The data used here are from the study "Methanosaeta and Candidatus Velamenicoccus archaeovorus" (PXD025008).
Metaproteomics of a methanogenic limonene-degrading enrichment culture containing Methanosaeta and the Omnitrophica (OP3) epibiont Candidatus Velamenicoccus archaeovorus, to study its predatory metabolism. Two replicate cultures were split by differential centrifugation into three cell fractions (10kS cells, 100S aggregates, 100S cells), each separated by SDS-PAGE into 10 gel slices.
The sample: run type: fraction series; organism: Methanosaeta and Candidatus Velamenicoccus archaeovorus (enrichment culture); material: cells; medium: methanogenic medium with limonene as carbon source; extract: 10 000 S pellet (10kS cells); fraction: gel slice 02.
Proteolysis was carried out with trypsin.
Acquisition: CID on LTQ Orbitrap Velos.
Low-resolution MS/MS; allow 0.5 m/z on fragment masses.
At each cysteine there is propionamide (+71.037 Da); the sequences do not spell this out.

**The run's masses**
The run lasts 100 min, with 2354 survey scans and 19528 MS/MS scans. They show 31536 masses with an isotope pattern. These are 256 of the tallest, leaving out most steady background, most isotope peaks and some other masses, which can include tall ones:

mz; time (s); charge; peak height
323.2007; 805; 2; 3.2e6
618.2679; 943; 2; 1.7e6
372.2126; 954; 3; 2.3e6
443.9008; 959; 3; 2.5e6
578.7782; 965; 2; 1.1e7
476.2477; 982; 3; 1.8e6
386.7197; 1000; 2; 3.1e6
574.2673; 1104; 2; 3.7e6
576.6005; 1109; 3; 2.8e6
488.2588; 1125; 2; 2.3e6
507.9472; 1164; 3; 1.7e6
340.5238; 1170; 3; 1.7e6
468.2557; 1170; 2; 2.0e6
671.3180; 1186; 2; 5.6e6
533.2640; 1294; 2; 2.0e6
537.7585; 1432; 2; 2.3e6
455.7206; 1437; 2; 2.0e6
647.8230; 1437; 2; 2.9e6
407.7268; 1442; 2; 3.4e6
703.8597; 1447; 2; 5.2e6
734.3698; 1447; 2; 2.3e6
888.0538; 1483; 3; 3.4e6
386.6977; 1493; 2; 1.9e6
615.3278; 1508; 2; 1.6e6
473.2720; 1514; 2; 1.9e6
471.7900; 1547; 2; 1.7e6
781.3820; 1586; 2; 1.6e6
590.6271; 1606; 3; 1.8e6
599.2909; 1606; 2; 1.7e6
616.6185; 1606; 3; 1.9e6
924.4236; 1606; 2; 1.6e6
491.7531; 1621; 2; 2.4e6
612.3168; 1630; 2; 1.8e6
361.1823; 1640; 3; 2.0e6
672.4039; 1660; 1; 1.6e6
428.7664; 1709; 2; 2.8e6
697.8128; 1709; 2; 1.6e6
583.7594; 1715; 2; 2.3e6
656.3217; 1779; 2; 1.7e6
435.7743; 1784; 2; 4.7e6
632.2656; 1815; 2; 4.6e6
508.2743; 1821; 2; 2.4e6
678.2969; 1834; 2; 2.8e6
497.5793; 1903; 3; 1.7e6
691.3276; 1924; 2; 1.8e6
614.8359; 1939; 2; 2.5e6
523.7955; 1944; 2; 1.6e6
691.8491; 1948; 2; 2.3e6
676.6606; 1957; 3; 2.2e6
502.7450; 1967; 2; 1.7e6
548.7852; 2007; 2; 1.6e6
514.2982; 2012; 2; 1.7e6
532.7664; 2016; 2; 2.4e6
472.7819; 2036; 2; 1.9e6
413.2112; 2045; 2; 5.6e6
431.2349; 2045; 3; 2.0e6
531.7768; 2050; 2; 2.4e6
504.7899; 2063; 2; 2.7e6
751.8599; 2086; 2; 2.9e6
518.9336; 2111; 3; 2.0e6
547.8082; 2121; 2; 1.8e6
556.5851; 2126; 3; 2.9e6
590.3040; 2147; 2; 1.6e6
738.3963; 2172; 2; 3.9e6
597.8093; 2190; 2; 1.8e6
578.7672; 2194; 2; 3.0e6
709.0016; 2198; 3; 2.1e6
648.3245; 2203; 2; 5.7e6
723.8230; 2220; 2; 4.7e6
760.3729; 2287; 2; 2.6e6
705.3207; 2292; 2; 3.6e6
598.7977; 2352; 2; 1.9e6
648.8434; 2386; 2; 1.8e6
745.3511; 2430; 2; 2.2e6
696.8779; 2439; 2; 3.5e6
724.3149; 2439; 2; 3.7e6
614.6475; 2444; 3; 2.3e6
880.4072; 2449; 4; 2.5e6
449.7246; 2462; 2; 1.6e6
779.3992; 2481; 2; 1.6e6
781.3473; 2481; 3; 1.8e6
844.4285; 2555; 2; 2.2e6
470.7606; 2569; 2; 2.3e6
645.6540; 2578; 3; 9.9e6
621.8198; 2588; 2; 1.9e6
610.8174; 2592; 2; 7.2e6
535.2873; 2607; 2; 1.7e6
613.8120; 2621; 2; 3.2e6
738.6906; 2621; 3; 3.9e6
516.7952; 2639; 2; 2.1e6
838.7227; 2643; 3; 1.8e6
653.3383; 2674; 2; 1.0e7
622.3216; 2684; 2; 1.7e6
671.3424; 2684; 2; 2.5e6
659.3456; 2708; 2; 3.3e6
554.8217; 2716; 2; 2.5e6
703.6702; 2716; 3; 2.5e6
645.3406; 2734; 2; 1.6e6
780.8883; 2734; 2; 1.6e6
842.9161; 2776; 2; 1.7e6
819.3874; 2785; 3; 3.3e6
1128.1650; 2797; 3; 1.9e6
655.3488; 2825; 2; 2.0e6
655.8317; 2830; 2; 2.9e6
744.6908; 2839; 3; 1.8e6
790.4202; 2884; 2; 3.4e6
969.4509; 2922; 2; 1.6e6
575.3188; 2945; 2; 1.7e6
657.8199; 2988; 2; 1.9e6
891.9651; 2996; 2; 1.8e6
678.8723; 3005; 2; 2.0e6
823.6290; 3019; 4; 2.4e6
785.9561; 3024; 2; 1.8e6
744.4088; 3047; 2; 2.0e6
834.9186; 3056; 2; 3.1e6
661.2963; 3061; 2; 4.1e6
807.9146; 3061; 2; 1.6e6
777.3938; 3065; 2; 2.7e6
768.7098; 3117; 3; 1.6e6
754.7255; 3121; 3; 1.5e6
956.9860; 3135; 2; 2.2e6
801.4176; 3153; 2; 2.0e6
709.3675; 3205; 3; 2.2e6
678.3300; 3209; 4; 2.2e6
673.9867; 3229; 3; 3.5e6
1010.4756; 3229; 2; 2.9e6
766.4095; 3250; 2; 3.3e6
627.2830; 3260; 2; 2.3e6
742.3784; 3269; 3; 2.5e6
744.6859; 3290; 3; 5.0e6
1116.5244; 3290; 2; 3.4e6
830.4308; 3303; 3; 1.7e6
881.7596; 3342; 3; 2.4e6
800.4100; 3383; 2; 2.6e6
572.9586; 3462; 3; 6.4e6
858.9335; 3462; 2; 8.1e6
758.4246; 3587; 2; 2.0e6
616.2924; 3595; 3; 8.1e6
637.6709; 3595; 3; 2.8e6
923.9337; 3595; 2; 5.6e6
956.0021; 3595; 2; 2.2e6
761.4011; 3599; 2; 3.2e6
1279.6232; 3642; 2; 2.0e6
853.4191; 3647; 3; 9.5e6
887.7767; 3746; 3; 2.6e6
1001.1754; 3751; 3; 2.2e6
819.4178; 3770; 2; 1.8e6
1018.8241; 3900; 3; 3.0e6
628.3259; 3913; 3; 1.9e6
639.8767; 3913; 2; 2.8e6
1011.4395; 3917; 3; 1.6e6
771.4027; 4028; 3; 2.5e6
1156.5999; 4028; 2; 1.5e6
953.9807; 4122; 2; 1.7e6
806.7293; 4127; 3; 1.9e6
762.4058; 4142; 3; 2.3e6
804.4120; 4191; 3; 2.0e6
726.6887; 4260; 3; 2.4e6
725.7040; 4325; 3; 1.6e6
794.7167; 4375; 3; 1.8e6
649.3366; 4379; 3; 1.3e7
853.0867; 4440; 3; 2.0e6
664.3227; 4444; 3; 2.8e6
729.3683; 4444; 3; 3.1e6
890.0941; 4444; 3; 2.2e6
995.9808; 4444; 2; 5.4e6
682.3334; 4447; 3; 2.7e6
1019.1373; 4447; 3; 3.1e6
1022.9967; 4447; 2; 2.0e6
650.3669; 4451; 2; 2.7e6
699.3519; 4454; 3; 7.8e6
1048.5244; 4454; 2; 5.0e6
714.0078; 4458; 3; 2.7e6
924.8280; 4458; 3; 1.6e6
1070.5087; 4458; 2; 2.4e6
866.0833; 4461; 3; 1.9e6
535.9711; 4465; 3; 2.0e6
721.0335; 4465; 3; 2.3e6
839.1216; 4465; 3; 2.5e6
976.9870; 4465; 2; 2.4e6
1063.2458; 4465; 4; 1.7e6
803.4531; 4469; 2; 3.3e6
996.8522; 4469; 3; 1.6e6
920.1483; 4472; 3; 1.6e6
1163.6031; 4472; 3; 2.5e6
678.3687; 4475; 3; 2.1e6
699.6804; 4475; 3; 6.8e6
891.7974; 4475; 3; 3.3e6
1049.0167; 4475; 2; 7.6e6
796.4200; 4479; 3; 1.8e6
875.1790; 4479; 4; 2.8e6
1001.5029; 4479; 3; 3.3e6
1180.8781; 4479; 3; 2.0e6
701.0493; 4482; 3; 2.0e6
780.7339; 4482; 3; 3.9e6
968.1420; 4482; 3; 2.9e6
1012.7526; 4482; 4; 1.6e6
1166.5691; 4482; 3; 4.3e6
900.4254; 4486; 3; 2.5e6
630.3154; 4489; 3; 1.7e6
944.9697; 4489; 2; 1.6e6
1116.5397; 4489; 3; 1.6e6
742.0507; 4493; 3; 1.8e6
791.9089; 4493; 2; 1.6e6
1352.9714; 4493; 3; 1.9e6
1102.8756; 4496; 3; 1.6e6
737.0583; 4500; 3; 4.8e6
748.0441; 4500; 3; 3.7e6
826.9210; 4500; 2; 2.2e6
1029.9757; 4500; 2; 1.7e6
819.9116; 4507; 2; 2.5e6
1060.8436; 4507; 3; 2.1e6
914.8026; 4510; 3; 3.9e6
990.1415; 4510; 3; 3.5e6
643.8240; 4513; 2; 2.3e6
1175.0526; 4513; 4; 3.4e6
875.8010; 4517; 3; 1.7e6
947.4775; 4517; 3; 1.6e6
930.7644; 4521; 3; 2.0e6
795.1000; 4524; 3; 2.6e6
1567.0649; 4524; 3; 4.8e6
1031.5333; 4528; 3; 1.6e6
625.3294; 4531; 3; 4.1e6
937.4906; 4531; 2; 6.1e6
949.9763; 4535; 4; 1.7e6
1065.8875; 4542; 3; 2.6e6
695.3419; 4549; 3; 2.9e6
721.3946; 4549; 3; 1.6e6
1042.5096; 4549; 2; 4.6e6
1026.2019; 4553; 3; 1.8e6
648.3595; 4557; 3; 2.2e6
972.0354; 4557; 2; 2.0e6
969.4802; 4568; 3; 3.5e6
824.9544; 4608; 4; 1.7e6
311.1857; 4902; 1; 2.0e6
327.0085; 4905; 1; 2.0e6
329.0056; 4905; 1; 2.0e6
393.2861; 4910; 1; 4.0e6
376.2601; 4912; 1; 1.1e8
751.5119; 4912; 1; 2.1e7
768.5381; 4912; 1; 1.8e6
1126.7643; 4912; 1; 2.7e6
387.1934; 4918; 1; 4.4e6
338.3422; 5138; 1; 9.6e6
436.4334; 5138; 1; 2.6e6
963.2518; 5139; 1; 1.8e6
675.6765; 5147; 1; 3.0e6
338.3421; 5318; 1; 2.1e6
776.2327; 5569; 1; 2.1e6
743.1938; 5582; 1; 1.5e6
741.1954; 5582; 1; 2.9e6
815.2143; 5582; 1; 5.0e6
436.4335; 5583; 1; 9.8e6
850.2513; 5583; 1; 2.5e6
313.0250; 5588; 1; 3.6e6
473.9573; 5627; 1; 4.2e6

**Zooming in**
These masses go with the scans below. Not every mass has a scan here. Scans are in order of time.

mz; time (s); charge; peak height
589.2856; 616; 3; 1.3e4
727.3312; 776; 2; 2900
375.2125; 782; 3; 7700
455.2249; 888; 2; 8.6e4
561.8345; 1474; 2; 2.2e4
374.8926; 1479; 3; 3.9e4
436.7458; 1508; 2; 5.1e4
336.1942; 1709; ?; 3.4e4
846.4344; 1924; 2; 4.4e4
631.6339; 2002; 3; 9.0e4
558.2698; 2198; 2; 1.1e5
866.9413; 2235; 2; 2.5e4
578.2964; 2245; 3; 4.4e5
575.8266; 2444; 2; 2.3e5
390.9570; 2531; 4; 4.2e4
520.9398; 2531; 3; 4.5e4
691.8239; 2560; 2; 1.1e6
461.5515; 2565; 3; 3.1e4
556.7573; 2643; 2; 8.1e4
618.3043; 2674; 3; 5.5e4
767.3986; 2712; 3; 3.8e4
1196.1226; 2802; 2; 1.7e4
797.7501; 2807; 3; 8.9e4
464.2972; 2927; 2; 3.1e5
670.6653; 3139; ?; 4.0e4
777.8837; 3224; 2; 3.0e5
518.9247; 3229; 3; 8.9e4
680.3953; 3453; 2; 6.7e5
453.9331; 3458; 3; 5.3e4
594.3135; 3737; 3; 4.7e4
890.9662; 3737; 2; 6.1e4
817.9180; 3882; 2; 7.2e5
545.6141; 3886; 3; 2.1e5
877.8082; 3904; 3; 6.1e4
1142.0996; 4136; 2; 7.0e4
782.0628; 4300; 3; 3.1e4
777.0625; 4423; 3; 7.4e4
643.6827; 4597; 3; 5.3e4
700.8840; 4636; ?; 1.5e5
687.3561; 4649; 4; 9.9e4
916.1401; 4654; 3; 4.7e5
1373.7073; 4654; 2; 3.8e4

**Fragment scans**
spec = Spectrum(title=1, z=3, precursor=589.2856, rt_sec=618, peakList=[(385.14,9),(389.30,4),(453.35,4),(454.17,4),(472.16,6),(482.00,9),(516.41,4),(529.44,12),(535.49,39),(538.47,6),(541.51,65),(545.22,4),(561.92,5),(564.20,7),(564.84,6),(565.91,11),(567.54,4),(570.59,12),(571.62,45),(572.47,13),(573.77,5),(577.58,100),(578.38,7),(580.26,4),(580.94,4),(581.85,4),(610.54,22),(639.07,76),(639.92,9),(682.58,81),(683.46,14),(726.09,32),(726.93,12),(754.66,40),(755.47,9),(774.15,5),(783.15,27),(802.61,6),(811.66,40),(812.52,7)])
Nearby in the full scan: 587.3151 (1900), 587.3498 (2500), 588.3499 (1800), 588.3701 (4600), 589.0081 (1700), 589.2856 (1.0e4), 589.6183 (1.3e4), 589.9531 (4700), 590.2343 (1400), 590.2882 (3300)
Candidate: none found

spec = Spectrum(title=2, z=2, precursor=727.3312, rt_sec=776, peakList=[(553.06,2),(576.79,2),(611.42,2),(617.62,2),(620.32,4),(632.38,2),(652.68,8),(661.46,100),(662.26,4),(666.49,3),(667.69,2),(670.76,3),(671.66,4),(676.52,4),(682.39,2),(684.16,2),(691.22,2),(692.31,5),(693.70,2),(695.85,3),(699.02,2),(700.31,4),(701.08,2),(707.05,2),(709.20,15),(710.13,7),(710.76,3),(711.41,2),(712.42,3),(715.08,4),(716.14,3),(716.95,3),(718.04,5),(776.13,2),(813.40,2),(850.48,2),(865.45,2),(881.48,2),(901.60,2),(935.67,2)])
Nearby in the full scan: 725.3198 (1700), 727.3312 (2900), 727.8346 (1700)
Candidate: unassigned

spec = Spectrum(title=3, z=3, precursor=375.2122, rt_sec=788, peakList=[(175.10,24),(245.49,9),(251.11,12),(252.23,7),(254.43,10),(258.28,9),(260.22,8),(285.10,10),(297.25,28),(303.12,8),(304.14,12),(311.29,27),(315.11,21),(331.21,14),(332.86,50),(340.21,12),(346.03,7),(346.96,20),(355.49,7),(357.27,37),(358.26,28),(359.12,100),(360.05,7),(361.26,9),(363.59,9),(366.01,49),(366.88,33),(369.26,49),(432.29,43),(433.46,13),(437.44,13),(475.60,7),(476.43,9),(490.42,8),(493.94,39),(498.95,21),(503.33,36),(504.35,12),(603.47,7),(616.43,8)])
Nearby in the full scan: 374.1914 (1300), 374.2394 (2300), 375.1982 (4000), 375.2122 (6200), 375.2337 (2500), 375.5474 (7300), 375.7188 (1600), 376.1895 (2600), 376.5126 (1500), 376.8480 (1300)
Candidate: HLKELAQER 0.99
Fragment matches: 175.10 (y1+), 251.11 (b2+), 304.14 (y2+), 311.29 (b5++), 346.96 (b6++), 361.26 (b3-H2O+), 369.26 (parent-H2O+++), 432.29 (y3+), 433.46 (y3+ 13C), 437.44 (y7++), 493.94 (y8++), 503.33 (y4+), 504.35 (y4+ 13C), 603.47 (b5-H2O+), 616.43 (y5+)

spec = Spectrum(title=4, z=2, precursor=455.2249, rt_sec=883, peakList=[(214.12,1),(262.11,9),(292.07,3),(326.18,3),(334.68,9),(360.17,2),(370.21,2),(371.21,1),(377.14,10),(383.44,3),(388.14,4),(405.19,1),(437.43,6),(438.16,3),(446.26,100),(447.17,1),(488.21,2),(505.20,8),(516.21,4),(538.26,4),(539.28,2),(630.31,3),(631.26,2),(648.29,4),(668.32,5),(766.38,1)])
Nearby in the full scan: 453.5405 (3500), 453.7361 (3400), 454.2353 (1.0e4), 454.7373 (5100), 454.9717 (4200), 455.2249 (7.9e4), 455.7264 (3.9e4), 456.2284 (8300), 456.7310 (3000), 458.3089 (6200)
Candidate: QLYQDSR 0.99
Fragment matches: 214.12 (a2+), 262.11 (y2+), 334.68 (y5++), 377.14 (y3+), 388.14 (b3-NH3+), 405.19 (b3+), 446.26 (parent-H2O++), 516.21 (b4-NH3+), 630.31 (b5-H2O+), 648.29 (b5+), 668.32 (y5+)

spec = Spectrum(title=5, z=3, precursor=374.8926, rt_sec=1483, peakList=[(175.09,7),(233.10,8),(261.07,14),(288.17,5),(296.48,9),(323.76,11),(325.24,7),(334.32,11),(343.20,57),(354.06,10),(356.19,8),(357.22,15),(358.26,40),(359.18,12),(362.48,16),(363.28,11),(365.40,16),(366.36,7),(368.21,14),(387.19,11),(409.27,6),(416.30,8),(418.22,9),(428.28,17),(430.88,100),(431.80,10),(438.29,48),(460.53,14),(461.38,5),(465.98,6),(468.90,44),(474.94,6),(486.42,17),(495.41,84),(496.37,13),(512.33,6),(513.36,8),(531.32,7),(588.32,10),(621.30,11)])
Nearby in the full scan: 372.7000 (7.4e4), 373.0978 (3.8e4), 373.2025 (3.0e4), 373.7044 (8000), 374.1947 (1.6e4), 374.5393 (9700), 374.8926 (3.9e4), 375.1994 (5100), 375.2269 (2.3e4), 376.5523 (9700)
Candidate: KPVIPGDQLR 0.99
Fragment matches: 175.09 (y1+), 288.17 (y2+), 325.24 (b3+), 343.20 (y6++), 354.06 (b7++), 409.27 (b8-H2O++), 416.30 (y3+), 418.22 (b8++), 438.29 (b4+), 465.98 (b9-H2O++), 474.94 (b9++), 513.36 (y4-H2O+), 531.32 (y4+), 588.32 (y5+)

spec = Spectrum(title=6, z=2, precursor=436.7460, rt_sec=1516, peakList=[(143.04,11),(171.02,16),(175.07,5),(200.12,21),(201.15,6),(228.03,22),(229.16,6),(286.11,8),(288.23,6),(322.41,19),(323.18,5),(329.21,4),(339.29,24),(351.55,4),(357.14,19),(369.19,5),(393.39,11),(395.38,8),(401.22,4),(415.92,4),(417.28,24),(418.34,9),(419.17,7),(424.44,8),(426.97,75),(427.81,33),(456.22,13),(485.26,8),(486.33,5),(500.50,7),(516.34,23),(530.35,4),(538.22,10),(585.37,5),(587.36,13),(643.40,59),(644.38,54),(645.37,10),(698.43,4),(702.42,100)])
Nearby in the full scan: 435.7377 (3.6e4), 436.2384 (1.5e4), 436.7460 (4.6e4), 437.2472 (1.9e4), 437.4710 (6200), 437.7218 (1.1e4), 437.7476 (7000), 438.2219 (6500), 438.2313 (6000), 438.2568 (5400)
Candidate: AVDAVEIR 0.99
Fragment matches: 143.04 (a2+), 171.02 (b2+), 175.07 (y1+), 286.11 (b3+), 288.23 (y2+), 329.21 (a4+), 357.14 (b4+), 401.22 (y7++), 417.28 (y3+), 418.34 (y3+ 13C), 456.22 (b5+), 516.34 (y4+), 585.37 (b6+), 587.36 (y5+), 698.43 (b7+), 702.42 (y6+)

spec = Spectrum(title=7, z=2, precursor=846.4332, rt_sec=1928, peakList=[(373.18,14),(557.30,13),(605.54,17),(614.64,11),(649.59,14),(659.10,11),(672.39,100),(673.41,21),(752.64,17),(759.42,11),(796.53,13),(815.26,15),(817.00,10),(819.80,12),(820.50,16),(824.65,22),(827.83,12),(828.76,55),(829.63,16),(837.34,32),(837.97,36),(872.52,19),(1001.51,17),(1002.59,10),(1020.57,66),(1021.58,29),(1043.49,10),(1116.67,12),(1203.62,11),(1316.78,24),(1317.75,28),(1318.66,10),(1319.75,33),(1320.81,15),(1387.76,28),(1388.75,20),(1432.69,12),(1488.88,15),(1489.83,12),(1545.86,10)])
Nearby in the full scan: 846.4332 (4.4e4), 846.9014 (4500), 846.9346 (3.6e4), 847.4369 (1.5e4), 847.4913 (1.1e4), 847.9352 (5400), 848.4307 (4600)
Candidate: RTDALDSLGNTTAATGK 0.99
Fragment matches: 373.18 (b3+), 557.30 (b5+), 659.10 (b13++), 672.39 (b6+), 673.41 (b6+ 13C), 759.42 (b7+), 820.50 (y9+), 837.34 (parent-H2O++), 872.52 (b8+), 1020.57 (y11+), 1021.58 (y11+ 13C), 1043.49 (b10+), 1116.67 (a11+), 1316.78 (b13+), 1319.75 (y14+), 1320.81 (y14+ 13C), 1387.76 (b14+), 1388.75 (b14+ 13C), 1488.88 (b15+), 1489.83 (b15+ 13C), 1545.86 (b16+)

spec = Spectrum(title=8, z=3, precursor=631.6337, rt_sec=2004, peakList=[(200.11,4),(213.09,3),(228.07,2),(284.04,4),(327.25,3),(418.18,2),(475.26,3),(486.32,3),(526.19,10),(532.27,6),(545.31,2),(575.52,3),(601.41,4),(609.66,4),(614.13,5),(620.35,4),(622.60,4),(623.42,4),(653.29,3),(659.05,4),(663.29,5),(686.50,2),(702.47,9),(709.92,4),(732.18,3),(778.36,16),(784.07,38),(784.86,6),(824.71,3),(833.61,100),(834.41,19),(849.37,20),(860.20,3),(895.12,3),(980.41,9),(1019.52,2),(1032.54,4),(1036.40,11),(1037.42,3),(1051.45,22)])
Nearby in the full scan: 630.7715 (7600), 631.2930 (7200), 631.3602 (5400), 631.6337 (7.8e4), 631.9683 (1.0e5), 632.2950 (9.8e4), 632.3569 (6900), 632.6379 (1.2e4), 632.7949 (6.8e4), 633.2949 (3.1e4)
Candidate: NIVYSGNHGFEAEGSGVR 0.99
Fragment matches: 200.11 (a2+), 228.07 (b2+), 327.25 (b3+), 418.18 (y4+), 475.26 (y5+), 545.31 (b10++), 659.05 (y13++), 702.47 (y14++), 709.92 (b13++), 784.07 (y15++), 833.61 (y16++)

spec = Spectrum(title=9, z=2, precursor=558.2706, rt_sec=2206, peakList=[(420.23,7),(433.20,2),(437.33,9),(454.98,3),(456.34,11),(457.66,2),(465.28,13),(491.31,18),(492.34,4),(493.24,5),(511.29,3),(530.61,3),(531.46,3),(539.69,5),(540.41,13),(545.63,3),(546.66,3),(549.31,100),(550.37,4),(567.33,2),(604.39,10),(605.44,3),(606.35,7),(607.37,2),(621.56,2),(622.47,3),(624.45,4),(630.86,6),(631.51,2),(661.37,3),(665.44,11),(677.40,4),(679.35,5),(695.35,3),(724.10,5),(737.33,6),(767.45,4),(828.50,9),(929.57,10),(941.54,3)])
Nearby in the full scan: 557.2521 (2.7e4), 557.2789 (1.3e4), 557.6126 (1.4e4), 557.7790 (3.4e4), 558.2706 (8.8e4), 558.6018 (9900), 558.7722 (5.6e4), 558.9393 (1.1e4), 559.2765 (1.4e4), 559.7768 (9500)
Candidate: GETYDIYVR 0.99
Fragment matches: 433.20 (b4-H2O+), 437.33 (y3+), 456.34 (y7-H2O++), 465.28 (y7++), 549.31 (parent-H2O++), 661.37 (b6-H2O+), 665.44 (y5+), 679.35 (b6+), 828.50 (y6+), 929.57 (y7+), 941.54 (b8+)

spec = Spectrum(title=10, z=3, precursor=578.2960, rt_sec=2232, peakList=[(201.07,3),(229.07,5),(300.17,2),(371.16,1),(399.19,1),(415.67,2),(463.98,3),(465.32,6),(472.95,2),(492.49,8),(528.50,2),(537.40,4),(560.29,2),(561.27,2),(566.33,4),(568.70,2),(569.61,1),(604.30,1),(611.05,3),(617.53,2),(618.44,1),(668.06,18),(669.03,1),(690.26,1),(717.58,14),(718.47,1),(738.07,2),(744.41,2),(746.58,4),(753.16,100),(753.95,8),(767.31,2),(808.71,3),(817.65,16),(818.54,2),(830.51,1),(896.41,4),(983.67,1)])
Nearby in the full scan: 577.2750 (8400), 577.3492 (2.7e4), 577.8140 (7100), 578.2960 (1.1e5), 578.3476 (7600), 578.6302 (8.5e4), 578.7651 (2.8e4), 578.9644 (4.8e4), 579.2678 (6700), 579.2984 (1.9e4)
Candidate: VEAVNFENPETIKDK 0.99
Fragment matches: 201.07 (a2+), 229.07 (b2+), 300.17 (b3+), 463.98 (y8-H2O++), 537.40 (y9++), 611.05 (y10++), 668.06 (y11++), 717.58 (y12++), 753.16 (y13++), 817.65 (y14++), 830.51 (y7+)

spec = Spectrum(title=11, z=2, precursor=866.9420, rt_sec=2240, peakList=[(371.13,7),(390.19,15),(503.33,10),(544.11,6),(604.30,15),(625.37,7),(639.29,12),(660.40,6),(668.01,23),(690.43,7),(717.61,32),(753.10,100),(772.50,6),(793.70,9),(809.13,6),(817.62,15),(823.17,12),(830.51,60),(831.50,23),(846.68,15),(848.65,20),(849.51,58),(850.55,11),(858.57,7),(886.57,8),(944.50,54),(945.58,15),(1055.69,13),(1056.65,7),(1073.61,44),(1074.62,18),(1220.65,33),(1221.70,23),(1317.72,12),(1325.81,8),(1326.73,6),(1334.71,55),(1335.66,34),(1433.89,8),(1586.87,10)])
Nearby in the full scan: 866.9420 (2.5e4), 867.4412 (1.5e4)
The same neutral mass as scan 10, at another charge and at about the same time. Recurring here: scan 10's y7+, y11++, y12++, y13++ and y14++.
Candidate: VEAVNFENPETIKDK 0.99
Fragment matches: 371.13 (a4+), 390.19 (y3+), 503.33 (y4+), 604.30 (y5+), 660.40 (b6+), 668.01 (y11++), 717.61 (y12++), 753.10 (y13++), 772.50 (b7-NH3+), 817.62 (y14++), 830.51 (y7+), 831.50 (y7+ 13C), 886.57 (b8-NH3+), 944.50 (y8+), 945.58 (y8+ 13C), 1073.61 (y9+), 1074.62 (y9+ 13C), 1220.65 (y10+), 1221.70 (y10+ 13C), 1317.72 (y11-NH3+), 1334.71 (y11+), 1335.66 (y11+ 13C), 1433.89 (y12+), 1586.87 (b14+)

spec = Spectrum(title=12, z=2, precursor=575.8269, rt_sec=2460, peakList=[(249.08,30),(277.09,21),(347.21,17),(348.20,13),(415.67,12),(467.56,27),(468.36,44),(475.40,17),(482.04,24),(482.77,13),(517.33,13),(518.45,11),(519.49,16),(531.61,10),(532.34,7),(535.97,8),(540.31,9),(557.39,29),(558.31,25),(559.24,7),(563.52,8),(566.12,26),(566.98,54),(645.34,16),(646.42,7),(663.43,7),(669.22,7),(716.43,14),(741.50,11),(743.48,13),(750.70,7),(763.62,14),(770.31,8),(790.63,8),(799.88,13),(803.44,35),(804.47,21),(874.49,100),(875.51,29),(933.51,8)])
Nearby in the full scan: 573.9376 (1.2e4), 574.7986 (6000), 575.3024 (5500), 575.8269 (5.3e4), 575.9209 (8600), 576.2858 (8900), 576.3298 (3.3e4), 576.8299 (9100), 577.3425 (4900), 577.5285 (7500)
Candidate: LYASAQGISLK 0.99
Fragment matches: 249.08 (a2+), 277.09 (b2+), 347.21 (y3+), 348.20 (b3+), 517.33 (y5+), 519.49 (y10++), 566.98 (parent-H2O++), 645.34 (y6+), 646.42 (y6+ 13C), 663.43 (a7+), 716.43 (y7+), 803.44 (y8+), 874.49 (y9+), 875.51 (y9+ 13C)

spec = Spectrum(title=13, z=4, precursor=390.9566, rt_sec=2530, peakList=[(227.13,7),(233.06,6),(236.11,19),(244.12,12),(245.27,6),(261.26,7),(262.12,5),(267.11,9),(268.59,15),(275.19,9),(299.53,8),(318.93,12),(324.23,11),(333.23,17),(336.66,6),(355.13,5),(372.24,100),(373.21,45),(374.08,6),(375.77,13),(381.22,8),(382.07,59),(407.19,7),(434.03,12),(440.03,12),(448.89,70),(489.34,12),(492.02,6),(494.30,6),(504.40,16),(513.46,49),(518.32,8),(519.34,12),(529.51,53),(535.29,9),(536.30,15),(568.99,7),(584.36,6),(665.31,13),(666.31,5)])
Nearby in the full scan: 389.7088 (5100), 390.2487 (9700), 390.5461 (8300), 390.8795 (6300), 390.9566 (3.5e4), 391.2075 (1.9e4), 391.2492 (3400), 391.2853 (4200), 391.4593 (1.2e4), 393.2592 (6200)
Candidate: SRYEEIFFVDKK 0.99
Fragment matches: 227.13 (b2-NH3+), 244.12 (b2+), 268.59 (b4++), 275.19 (y2+), 299.53 (y7+++), 318.93 (y5++), 333.23 (b5++), 372.24 (y3-H2O+), 407.19 (b3+), 448.89 (y7++), 489.34 (y4+), 504.40 (y8-H2O++), 513.46 (y8++), 518.32 (b4-H2O+), 519.34 (b4-NH3+), 536.30 (b4+), 665.31 (b5+), 666.31 (b5+ 13C)

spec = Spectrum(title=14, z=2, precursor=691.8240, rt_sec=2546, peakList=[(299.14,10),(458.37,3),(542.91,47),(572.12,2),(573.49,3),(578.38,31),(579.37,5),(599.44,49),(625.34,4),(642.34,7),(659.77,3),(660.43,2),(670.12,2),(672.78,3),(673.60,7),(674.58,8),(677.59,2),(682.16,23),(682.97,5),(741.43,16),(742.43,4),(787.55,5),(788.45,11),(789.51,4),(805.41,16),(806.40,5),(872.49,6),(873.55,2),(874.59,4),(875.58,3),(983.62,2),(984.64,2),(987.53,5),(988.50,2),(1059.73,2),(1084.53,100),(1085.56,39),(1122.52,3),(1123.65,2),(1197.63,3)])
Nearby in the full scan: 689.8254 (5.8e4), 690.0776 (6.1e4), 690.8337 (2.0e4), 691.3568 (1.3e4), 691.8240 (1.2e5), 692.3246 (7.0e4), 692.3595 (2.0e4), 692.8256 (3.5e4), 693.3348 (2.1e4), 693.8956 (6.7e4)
Candidate: ANLPDMYPGYGGK 0.99
Fragment matches: 299.14 (b3+), 542.91 (y10++), 578.38 (y6+), 579.37 (y6+ 13C), 599.44 (y11++), 625.34 (b6-NH3+), 642.34 (b6+), 741.43 (y7+), 742.43 (y7+ 13C), 788.45 (b7-NH3+), 789.51 (b7-NH3+ 13C), 805.41 (b7+), 806.40 (b7+ 13C), 872.49 (y8+), 873.55 (y8+ 13C), 987.53 (y9+), 988.50 (y9+ 13C), 1084.53 (y10+), 1085.56 (y10+ 13C), 1122.52 (b10+), 1123.65 (b10+ 13C), 1197.63 (y11+)

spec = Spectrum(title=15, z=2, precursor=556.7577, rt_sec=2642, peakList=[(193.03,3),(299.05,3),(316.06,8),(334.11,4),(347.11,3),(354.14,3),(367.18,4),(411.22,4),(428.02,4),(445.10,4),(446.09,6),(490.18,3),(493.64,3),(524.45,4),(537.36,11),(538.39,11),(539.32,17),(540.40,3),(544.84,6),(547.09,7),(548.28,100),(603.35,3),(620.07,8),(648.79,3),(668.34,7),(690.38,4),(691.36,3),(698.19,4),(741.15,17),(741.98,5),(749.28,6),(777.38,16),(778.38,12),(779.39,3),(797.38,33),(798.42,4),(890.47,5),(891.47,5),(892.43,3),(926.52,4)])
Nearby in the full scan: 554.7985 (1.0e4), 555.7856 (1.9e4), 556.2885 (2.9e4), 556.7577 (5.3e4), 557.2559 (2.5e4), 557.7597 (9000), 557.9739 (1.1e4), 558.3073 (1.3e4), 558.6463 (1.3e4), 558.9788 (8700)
Candidate: WEEMGLYGK 0.99
Fragment matches: 316.06 (b2+), 367.18 (y3+), 445.10 (b3+), 537.36 (y5+), 668.34 (y6+), 797.38 (y7+), 798.42 (y7+ 13C), 891.47 (b7-H2O+), 892.43 (b7-H2O+ 13C), 926.52 (y8+)

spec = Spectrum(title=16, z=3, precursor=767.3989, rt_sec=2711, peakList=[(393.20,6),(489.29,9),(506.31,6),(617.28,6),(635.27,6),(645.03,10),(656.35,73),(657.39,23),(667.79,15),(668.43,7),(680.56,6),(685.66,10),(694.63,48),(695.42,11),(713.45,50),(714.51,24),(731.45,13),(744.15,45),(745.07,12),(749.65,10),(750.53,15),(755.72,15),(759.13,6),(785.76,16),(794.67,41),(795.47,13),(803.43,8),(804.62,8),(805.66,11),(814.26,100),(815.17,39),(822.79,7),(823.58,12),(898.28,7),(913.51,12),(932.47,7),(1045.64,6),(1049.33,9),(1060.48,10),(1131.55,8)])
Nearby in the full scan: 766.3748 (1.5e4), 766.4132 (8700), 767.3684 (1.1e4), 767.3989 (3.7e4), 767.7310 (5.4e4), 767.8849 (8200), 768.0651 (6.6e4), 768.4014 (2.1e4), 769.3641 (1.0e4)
Candidate: NDYIETDKPIVVVTGPGPNSGK 0.90
Fragment matches: 393.20 (b3+), 489.29 (b4-NH3+), 506.31 (b4+), 617.28 (b5-H2O+), 635.27 (b5+), 645.03 (b11++), 656.35 (y7+), 657.39 (y7+ 13C), 694.63 (b12++), 713.45 (y8+), 714.51 (y8+ 13C), 744.15 (b13++), 794.67 (b14++), 814.26 (y9+), 815.17 (y9+ 13C), 822.79 (b15++), 898.28 (y18++), 913.51 (y10+), 1049.33 (b20++)

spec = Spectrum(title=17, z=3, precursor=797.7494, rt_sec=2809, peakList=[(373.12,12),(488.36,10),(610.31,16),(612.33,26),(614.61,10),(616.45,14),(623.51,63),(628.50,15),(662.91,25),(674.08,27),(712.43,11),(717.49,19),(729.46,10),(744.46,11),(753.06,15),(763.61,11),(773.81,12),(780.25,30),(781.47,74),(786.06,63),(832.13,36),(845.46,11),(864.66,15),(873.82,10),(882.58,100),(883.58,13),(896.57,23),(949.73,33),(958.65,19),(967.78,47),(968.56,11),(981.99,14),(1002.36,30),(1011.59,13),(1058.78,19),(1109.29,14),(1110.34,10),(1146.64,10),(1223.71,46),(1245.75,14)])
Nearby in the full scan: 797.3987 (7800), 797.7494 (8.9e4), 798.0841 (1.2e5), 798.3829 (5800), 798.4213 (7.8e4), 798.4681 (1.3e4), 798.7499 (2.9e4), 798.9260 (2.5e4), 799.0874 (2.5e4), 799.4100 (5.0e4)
Candidate: GISSIGITTGASTPDSTTQQVITR 0.99
Fragment matches: 373.12 (y6++), 488.36 (y4+), 610.31 (b7-H2O+), 616.45 (y5+), 623.51 (y11++), 628.50 (b7+), 674.08 (y12++), 717.49 (y13++), 729.46 (b8+), 744.46 (y6+), 753.06 (y14++), 781.47 (y15++), 832.13 (y16++), 845.46 (y7+), 882.58 (y17++), 958.65 (b11+), 967.78 (y19++), 1002.36 (b21++), 1058.78 (b22++ or y21-H2O++), 1109.29 (b23++), 1146.64 (b13+), 1245.75 (y11+)

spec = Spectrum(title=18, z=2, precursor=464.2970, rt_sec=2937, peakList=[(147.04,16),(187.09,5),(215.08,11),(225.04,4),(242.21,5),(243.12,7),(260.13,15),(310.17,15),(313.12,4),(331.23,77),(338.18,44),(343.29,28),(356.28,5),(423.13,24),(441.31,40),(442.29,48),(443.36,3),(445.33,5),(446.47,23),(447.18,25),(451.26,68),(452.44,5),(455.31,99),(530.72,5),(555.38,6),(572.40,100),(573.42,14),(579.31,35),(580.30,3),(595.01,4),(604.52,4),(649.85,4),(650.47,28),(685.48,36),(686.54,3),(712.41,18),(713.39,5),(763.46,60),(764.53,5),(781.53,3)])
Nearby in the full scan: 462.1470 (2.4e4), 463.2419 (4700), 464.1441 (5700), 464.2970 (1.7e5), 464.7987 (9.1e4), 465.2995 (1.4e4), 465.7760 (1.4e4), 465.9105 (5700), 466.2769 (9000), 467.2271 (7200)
Candidate: ELILQALK 0.80; else anything else 0.20
Fragment matches: 147.04 (y1+), 215.08 (a2+), 225.04 (b2-H2O+), 242.21 (y2-H2O+), 260.13 (y2+), 313.12 (y3-H2O+), 331.23 (y3+), 338.18 (b3-H2O+), 343.29 (y6++), 356.28 (b3+), 442.29 (y4-NH3+), 443.36 (y4-NH3+ 13C), 451.26 (b4-H2O+), 452.44 (b4-H2O+ 13C), 455.31 (parent-H2O++), 555.38 (y5-NH3+), 572.40 (y5+), 573.42 (y5+ 13C), 579.31 (b5-H2O+), 650.47 (b6-H2O+), 685.48 (y6+), 686.54 (y6+ 13C), 763.46 (b7-H2O+)

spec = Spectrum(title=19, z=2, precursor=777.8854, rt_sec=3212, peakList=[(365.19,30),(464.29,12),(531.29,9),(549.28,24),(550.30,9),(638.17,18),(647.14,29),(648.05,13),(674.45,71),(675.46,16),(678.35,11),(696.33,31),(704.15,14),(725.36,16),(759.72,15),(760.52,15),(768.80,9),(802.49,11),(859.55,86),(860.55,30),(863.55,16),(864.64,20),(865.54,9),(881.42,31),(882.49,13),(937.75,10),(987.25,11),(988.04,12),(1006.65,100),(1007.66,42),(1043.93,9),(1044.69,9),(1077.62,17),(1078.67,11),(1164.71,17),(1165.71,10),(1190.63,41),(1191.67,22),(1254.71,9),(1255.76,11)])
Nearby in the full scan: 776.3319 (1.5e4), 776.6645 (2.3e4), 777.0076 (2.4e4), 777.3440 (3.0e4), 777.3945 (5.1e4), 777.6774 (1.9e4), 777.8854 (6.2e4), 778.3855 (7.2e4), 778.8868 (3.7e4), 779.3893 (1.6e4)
Candidate: FDQSAFGQPIVSMK 0.99
Fragment matches: 365.19 (y3+), 464.29 (y4+), 531.29 (b5-H2O+), 549.28 (b5+), 550.30 (b5+ 13C), 647.14 (y12++), 674.45 (y6+), 675.46 (y6+ 13C), 678.35 (b6-H2O+), 696.33 (b6+), 725.36 (a7+), 768.80 (parent-H2O++), 802.49 (y7+), 859.55 (y8+), 860.55 (y8+ 13C), 881.42 (b8+), 882.49 (b8+ 13C), 1006.65 (y9+), 1007.66 (y9+ 13C), 1077.62 (y10+), 1078.67 (y10+ 13C), 1164.71 (y11+), 1165.71 (y11+ 13C), 1190.63 (b11+), 1191.67 (b11+ 13C)

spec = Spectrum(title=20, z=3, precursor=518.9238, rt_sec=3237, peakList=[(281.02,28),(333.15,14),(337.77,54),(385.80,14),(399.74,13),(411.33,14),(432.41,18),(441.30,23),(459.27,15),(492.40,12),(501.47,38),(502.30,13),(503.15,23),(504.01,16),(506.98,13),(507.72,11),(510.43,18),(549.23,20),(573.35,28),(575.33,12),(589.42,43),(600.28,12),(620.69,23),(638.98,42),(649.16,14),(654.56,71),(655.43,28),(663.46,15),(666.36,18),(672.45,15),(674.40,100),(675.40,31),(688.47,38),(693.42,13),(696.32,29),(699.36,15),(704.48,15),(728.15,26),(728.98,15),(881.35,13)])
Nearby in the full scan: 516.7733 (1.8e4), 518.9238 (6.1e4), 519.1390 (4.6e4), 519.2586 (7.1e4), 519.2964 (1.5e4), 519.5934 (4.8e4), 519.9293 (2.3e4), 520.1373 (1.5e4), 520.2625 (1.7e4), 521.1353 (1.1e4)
The same neutral mass as scan 19, in a different charge state and at about the same time. The peaks in common include that scan's b5+, b6+, b8+ and y6+.
Candidate: FDQSAFGQPIVSMK 0.85; else anything else 0.15
Fragment matches: 337.77 (y6++), 432.41 (b8-H2O++), 441.30 (b8++), 549.23 (b5+), 674.40 (y6+), 675.40 (y6+ 13C), 696.32 (b6+), 704.48 (y13++), 881.35 (b8+)

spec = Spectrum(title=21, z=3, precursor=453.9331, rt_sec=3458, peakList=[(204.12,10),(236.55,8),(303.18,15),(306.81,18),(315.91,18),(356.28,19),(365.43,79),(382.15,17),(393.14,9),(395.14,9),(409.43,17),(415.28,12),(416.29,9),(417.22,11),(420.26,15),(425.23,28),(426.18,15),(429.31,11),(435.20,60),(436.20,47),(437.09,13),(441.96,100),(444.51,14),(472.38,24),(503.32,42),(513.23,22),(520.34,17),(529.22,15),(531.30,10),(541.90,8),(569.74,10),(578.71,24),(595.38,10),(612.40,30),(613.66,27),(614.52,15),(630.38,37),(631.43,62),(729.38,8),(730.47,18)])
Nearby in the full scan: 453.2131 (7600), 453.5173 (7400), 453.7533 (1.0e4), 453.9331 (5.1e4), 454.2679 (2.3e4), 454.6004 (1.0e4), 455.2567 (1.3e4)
Candidate: TGTIGTVVQSIVGK 0.99
Fragment matches: 204.12 (y2+), 303.18 (y3+), 306.81 (b7-H2O++), 315.91 (b7++), 365.43 (b8++), 415.28 (y8++), 416.29 (y4+), 420.26 (b9-H2O++), 429.31 (b9++), 503.32 (y5+), 513.23 (b6-H2O+), 520.34 (b11-H2O++), 529.22 (b11++), 531.30 (b6+), 612.40 (b7-H2O+), 630.38 (b7+), 631.43 (y6+), 729.38 (b8+), 730.47 (y7+)

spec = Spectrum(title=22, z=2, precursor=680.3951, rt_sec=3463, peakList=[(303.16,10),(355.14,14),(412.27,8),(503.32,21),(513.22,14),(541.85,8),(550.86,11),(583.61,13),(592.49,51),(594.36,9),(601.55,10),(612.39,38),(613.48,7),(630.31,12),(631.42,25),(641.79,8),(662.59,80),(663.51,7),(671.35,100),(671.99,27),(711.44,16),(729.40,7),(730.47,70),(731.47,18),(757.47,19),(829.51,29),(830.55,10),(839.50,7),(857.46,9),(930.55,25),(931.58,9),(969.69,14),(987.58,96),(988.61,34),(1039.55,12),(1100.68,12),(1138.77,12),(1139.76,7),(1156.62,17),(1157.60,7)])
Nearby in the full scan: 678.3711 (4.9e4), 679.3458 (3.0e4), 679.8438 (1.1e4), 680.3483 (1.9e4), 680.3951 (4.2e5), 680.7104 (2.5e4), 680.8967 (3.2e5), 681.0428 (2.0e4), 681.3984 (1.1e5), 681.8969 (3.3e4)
Same neutral mass as scan 21, at another charge and at about the same time. Shared peaks include that scan's b7+, b8+, y3+, y5+, y6+ and y7+.
Candidate: TGTIGTVVQSIVGK 0.99
Fragment matches: 303.16 (y3+), 355.14 (b4-H2O+), 412.27 (b5-H2O+), 503.32 (y5+), 513.22 (b6-H2O+), 541.85 (y11-H2O++), 550.86 (y11++), 592.49 (y12-H2O++), 601.55 (y12++), 612.39 (b7-H2O+), 613.48 (b7-H2O+ 13C), 630.31 (b7+), 631.42 (y6+), 671.35 (parent-H2O++), 711.44 (b8-H2O+), 729.40 (b8+), 730.47 (y7+), 731.47 (y7+ 13C), 829.51 (y8+), 830.55 (y8+ 13C), 839.50 (b9-H2O+), 857.46 (b9+), 930.55 (y9+), 931.58 (y9+ 13C), 987.58 (y10+), 988.61 (y10+ 13C), 1039.55 (b11-H2O+), 1100.68 (y11+), 1156.62 (b12+), 1157.60 (b12+ 13C)

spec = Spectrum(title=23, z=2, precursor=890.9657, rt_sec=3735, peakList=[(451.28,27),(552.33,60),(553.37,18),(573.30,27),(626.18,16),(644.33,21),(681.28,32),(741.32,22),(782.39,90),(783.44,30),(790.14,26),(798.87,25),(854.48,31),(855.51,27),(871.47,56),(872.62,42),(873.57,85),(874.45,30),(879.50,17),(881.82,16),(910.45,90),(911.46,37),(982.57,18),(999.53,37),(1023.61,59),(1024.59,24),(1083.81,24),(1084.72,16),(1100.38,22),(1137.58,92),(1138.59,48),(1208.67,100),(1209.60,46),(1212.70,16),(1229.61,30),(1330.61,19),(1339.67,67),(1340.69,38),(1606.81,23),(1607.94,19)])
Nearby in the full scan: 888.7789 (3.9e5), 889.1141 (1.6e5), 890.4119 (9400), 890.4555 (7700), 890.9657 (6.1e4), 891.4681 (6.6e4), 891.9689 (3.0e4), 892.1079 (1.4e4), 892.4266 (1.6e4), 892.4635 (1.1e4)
Candidate: ALSGLMANLQTETYIR 0.99
Fragment matches: 451.28 (y3+), 552.33 (y4+), 553.37 (y4+ 13C), 573.30 (b6+), 644.33 (b7+), 681.28 (y5+), 741.32 (b8-NH3+), 782.39 (y6+), 783.44 (y6+ 13C), 790.14 (y14-H2O++), 798.87 (y14++), 854.48 (b9-NH3+), 871.47 (b9+), 881.82 (parent-H2O++), 910.45 (y7+), 911.46 (y7+ 13C), 982.57 (b10-NH3+), 999.53 (b10+), 1023.61 (y8+), 1024.59 (y8+ 13C), 1137.58 (y9+), 1138.59 (y9+ 13C), 1208.67 (y10+), 1209.60 (y10+ 13C), 1229.61 (b12+), 1330.61 (b13+), 1339.67 (y11+), 1340.69 (y11+ 13C), 1606.81 (b15+), 1607.94 (b15+ 13C)

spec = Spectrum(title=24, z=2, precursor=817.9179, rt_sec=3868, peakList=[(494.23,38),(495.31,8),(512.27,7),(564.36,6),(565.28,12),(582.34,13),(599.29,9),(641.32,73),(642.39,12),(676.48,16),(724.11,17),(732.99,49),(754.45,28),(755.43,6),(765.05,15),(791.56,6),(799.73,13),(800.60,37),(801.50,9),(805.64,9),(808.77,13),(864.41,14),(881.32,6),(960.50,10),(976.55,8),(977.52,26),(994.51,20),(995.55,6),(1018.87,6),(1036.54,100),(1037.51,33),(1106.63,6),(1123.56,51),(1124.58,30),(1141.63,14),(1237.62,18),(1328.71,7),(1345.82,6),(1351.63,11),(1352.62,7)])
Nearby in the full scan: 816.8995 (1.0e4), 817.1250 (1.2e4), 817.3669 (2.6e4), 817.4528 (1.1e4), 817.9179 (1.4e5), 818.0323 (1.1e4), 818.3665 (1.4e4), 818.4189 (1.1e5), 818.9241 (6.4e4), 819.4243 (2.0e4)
Candidate: GILNNSPNAIFGFDR 0.99
Fragment matches: 494.23 (y4+), 512.27 (b5+), 582.34 (b6-NH3+), 599.29 (b6+), 641.32 (y5+), 642.39 (y5+ 13C), 676.48 (y12++), 724.11 (y13-H2O++), 732.99 (y13++), 754.45 (y6+), 755.43 (y6+ 13C), 808.77 (parent-H2O++), 864.41 (b9-NH3+), 881.32 (b9+), 976.55 (b10-H2O+), 977.52 (b10-NH3+), 994.51 (b10+), 995.55 (b10+ 13C), 1036.54 (y9+), 1037.51 (y9+ 13C), 1106.63 (y10-NH3+), 1123.56 (y10+), 1124.58 (y10+ 13C), 1141.63 (b11+), 1237.62 (y11+), 1328.71 (b13-NH3+), 1345.82 (b13+), 1351.63 (y12+), 1352.62 (y12+ 13C)

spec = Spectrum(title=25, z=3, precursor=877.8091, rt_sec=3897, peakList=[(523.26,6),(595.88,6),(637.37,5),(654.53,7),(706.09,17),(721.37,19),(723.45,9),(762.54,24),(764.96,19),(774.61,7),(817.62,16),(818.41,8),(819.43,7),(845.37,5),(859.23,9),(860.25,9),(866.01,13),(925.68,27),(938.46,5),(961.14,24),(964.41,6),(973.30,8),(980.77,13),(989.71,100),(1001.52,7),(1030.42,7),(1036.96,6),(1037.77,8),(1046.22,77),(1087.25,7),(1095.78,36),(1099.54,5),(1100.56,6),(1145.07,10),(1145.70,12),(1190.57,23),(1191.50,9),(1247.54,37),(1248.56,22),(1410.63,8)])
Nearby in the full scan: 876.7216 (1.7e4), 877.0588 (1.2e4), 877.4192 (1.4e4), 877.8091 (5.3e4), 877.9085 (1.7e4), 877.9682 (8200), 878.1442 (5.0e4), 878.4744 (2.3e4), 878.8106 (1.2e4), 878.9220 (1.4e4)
Candidate: ENVVVIGATNSPEDVLDPAILRPGR 0.90
Fragment matches: 523.26 (b5-H2O+), 637.37 (b6-NH3+), 774.61 (y14++), 866.01 (y16-H2O++), 925.68 (y17++ or b18++), 961.14 (y18++ or b19++), 989.71 (y19++), 1036.96 (y20-H2O++), 1046.22 (y20++), 1095.78 (y21++), 1145.07 (y22++)

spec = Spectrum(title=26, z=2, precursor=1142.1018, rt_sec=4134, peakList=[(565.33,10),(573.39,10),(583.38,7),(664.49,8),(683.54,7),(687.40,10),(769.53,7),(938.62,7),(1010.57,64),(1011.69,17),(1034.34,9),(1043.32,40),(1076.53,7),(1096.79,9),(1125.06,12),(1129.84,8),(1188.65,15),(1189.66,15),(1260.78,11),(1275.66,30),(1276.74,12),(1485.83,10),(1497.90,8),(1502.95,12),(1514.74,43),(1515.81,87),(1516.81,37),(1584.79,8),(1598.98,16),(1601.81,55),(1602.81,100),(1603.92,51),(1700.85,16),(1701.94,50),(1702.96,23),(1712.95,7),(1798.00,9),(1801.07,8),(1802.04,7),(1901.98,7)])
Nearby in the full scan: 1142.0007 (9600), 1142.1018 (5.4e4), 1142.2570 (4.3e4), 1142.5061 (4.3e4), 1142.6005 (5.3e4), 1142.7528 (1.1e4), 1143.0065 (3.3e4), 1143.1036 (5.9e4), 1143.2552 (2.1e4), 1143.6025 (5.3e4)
Candidate: unidentified

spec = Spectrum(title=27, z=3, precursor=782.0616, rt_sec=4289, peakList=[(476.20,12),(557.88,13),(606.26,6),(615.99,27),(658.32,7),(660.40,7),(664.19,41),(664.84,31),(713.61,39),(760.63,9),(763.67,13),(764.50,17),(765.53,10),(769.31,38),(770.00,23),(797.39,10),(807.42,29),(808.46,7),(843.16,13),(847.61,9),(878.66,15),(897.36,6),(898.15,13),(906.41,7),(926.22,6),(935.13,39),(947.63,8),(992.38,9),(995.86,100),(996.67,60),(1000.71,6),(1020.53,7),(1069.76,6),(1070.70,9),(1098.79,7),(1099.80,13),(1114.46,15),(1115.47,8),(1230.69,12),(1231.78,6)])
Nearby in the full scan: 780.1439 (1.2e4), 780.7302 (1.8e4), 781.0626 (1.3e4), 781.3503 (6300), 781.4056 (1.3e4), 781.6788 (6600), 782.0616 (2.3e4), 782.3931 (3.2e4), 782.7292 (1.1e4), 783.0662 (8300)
Candidate: M[Oxidation]GHALTVAMADPLNVFAIDDVK 0.75; else MGHALTVAM[Oxidation]ADPLNVFAIDDVK 0.25
Fragment matches (best match): 476.20 (y4+), 557.88 (b11++), 606.26 (b12++), 615.99 (y11++), 660.40 (y6+), 769.31 (b15++), 797.39 (b8+), 807.42 (y7+), 808.46 (y7+ 13C), 843.16 (b16++), 878.66 (b17++), 906.41 (y8+), 935.13 (b18++), 992.38 (b19++), 1020.53 (y9+), 1070.70 (y20++), 1099.80 (b21++), 1114.46 (b11+), 1115.47 (b11+ 13C), 1230.69 (y11+), 1231.78 (y11+ 13C)

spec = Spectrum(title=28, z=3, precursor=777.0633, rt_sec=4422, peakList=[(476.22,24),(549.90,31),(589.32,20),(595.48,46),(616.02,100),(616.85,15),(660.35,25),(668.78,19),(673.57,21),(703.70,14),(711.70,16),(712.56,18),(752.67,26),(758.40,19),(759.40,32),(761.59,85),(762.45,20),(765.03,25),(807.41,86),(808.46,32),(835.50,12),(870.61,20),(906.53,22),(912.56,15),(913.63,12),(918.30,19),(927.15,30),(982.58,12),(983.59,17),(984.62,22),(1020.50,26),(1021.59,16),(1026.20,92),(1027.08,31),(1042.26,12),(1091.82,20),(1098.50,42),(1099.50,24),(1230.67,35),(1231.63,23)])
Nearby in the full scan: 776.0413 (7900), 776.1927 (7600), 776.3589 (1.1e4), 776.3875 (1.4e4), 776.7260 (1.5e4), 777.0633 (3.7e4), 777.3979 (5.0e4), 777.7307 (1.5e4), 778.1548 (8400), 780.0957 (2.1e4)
Candidate: MGHALTVAMADPLNVFAIDDVK isolated at M+1 0.99
Fragment matches: 476.22 (y4+), 549.90 (b11++), 589.32 (y5+), 616.02 (y11++), 660.35 (y6+), 673.57 (y12++), 711.70 (b14++), 761.59 (b15++), 807.41 (y7+), 808.46 (y7+ 13C), 870.61 (b17++), 906.53 (y8+), 912.56 (b9+), 927.15 (b18++), 983.59 (b10+), 984.62 (b19++), 1020.50 (y9+), 1021.59 (y9+ 13C), 1042.26 (b20++), 1091.82 (b21++), 1098.50 (b11+), 1099.50 (b11+ 13C), 1230.67 (y11+), 1231.63 (y11+ 13C)

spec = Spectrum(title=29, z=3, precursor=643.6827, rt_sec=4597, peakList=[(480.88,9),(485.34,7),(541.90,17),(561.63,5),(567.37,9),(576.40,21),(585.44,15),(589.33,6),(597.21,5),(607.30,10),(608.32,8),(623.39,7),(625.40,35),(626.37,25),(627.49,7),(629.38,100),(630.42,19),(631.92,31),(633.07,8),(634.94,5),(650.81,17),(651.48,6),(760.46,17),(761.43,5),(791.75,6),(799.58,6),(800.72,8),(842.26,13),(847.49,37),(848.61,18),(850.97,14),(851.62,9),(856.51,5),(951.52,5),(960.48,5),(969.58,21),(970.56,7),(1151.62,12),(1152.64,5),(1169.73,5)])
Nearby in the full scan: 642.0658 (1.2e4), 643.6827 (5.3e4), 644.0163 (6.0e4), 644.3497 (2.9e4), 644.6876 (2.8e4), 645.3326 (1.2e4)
Candidate: DLTQDLLGLLSMPNIASK 0.90
Fragment matches: 480.88 (y9++), 485.34 (b9++), 541.90 (b10++), 576.40 (b11-H2O++), 585.44 (b11++), 629.38 (y6+), 630.42 (y6+ 13C), 650.81 (b12++), 760.46 (y7+), 761.43 (y7+ 13C), 799.58 (b7+), 800.72 (y15++), 847.49 (y8+), 850.97 (y16++), 856.51 (b8+), 951.52 (b9-H2O+), 960.48 (y9+), 969.58 (b9+), 970.56 (b9+ 13C), 1151.62 (b11-H2O+), 1169.73 (b11+)

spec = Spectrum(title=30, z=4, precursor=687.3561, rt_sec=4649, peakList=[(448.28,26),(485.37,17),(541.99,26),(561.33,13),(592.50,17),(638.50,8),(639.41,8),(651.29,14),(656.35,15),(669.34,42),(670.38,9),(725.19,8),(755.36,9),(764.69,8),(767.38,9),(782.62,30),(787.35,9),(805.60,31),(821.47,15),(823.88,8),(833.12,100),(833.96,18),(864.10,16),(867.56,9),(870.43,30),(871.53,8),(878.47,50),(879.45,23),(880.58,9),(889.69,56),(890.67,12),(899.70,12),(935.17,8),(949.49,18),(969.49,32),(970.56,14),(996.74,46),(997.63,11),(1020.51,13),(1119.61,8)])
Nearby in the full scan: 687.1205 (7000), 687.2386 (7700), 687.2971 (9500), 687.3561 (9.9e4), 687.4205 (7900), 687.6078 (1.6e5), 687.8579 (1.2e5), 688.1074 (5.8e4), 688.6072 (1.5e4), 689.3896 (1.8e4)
Candidate: VTLDNIVDVITDETVVAAGEMITAEK 0.99
Fragment matches: 448.28 (y4+), 561.33 (y5+), 638.50 (b6-H2O+), 656.35 (b6+), 725.19 (y14++), 755.36 (b7+), 782.62 (y15++), 805.60 (b15-H2O++), 821.47 (y7+), 833.12 (y16++), 864.10 (b16++), 870.43 (b8+), 871.53 (b8+ 13C), 878.47 (y8+), 879.45 (y8+ 13C), 889.69 (y17++), 899.70 (b17++), 935.17 (b18++), 949.49 (y9+), 969.49 (b9+), 970.56 (b9+ 13C), 996.74 (y19++), 1020.51 (y10+), 1119.61 (y11+)

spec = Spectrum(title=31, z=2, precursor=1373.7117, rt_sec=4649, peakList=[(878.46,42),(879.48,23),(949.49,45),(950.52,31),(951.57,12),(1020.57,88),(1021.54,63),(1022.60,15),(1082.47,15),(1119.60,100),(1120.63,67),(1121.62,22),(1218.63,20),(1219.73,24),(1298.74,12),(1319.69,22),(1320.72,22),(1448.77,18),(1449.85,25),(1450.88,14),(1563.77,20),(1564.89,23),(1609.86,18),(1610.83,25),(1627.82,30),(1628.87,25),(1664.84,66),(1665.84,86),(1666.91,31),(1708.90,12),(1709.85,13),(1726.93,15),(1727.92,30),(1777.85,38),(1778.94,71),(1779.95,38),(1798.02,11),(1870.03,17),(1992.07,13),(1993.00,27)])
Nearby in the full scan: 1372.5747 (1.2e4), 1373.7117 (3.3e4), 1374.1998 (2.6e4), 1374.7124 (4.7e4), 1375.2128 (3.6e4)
Same neutral mass as scan 30, at another charge and at about the same time. The peaks in common include that scan's y8+, y9+, y10+ and y11+.
Candidate: VTLDNIVDVITDETVVAAGEMITAEK 0.90
Fragment matches: 878.46 (y8+), 879.48 (y8+ 13C), 949.49 (y9+), 950.52 (y9+ 13C), 1020.57 (y10+), 1021.54 (y10+ 13C), 1119.60 (y11+), 1120.63 (y11+ 13C), 1218.63 (y12+), 1298.74 (b12+), 1319.69 (y13+), 1320.72 (y13+ 13C), 1448.77 (y14+), 1563.77 (y15+), 1564.89 (y15+ 13C), 1609.86 (b15-H2O+), 1610.83 (b15-NH3+), 1627.82 (b15+), 1628.87 (b15+ 13C), 1664.84 (y16+), 1708.90 (b16-H2O+), 1709.85 (b16-H2O+ 13C), 1726.93 (b16+), 1777.85 (y17+), 1798.02 (b17+), 1992.07 (y19+)

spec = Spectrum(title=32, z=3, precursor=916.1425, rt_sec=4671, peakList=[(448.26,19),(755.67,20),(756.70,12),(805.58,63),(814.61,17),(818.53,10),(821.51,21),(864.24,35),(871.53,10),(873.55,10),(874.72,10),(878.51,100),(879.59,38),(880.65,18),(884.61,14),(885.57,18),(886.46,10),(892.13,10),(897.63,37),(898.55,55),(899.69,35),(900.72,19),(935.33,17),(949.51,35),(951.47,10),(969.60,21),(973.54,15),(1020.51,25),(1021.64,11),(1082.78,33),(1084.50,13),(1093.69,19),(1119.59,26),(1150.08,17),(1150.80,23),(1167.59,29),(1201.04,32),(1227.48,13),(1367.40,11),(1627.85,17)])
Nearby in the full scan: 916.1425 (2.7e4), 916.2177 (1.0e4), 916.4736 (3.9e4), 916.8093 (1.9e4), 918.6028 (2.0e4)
The same neutral mass as scan 31, at another charge and at about the same time. Recurring here: scan 31's b15+, y8+, y9+, y10+ and y11+.
Candidate: VTLDNIVDVITDETVVAAGEMITAEK 0.90
Fragment matches: 448.26 (y4+), 805.58 (b15-H2O++), 814.61 (b15++), 821.51 (y7+), 864.24 (b16++), 878.51 (y8+), 879.59 (y8+ 13C), 935.33 (b18++), 949.51 (y9+), 951.47 (b9-H2O+), 969.60 (b9+), 1020.51 (y10+), 1021.64 (y10+ 13C), 1082.78 (b10+), 1084.50 (b21-H2O++), 1093.69 (b21++ or y21-H2O++), 1119.59 (y11+), 1150.08 (b22++), 1201.04 (b23++), 1227.48 (b24-H2O++), 1627.85 (b15+)

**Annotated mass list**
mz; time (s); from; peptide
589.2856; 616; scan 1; no label
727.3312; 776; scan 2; no label
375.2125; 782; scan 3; HLKELAQER
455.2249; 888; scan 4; QLYQDSR
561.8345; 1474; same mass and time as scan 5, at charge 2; KPVIPGDQLR
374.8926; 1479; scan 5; KPVIPGDQLR
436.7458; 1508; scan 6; AVDAVEIR
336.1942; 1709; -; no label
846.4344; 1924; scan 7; RTDALDSLGNTTAATGK
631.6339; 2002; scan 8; NIVYSGNHGFEAEGSGVR
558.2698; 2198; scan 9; GETYDIYVR
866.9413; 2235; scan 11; VEAVNFENPETIKDK
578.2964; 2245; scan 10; VEAVNFENPETIKDK
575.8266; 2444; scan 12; LYASAQGISLK
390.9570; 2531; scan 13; SRYEEIFFVDKK
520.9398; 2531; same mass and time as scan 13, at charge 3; SRYEEIFFVDKK
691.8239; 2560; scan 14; ANLPDMYPGYGGK
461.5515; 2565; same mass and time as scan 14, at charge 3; ANLPDMYPGYGGK
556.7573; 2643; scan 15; WEEMGLYGK
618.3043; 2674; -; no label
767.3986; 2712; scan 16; NDYIETDKPIVVVTGPGPNSGK
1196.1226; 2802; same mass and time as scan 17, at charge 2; GISSIGITTGASTPDSTTQQVITR
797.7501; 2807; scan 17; GISSIGITTGASTPDSTTQQVITR
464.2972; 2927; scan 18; ELILQALK (uncertain)
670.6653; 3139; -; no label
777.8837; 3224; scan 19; FDQSAFGQPIVSMK
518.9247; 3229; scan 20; FDQSAFGQPIVSMK
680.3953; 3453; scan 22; TGTIGTVVQSIVGK
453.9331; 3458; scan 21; TGTIGTVVQSIVGK
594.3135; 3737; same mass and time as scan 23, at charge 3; ALSGLMANLQTETYIR
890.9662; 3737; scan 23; ALSGLMANLQTETYIR
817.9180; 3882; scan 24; GILNNSPNAIFGFDR
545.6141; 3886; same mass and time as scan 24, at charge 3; GILNNSPNAIFGFDR
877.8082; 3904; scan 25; ENVVVIGATNSPEDVLDPAILRPGR
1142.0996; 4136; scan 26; no label
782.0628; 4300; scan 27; M[Oxidation]GHALTVAMADPLNVFAIDDVK (site uncertain)
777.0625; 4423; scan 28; MGHALTVAMADPLNVFAIDDVK isolated at M+1
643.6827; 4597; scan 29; DLTQDLLGLLSMPNIASK
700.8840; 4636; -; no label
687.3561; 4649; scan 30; VTLDNIVDVITDETVVAAGEMITAEK
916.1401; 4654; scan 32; VTLDNIVDVITDETVVAAGEMITAEK
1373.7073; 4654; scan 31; VTLDNIVDVITDETVVAAGEMITAEK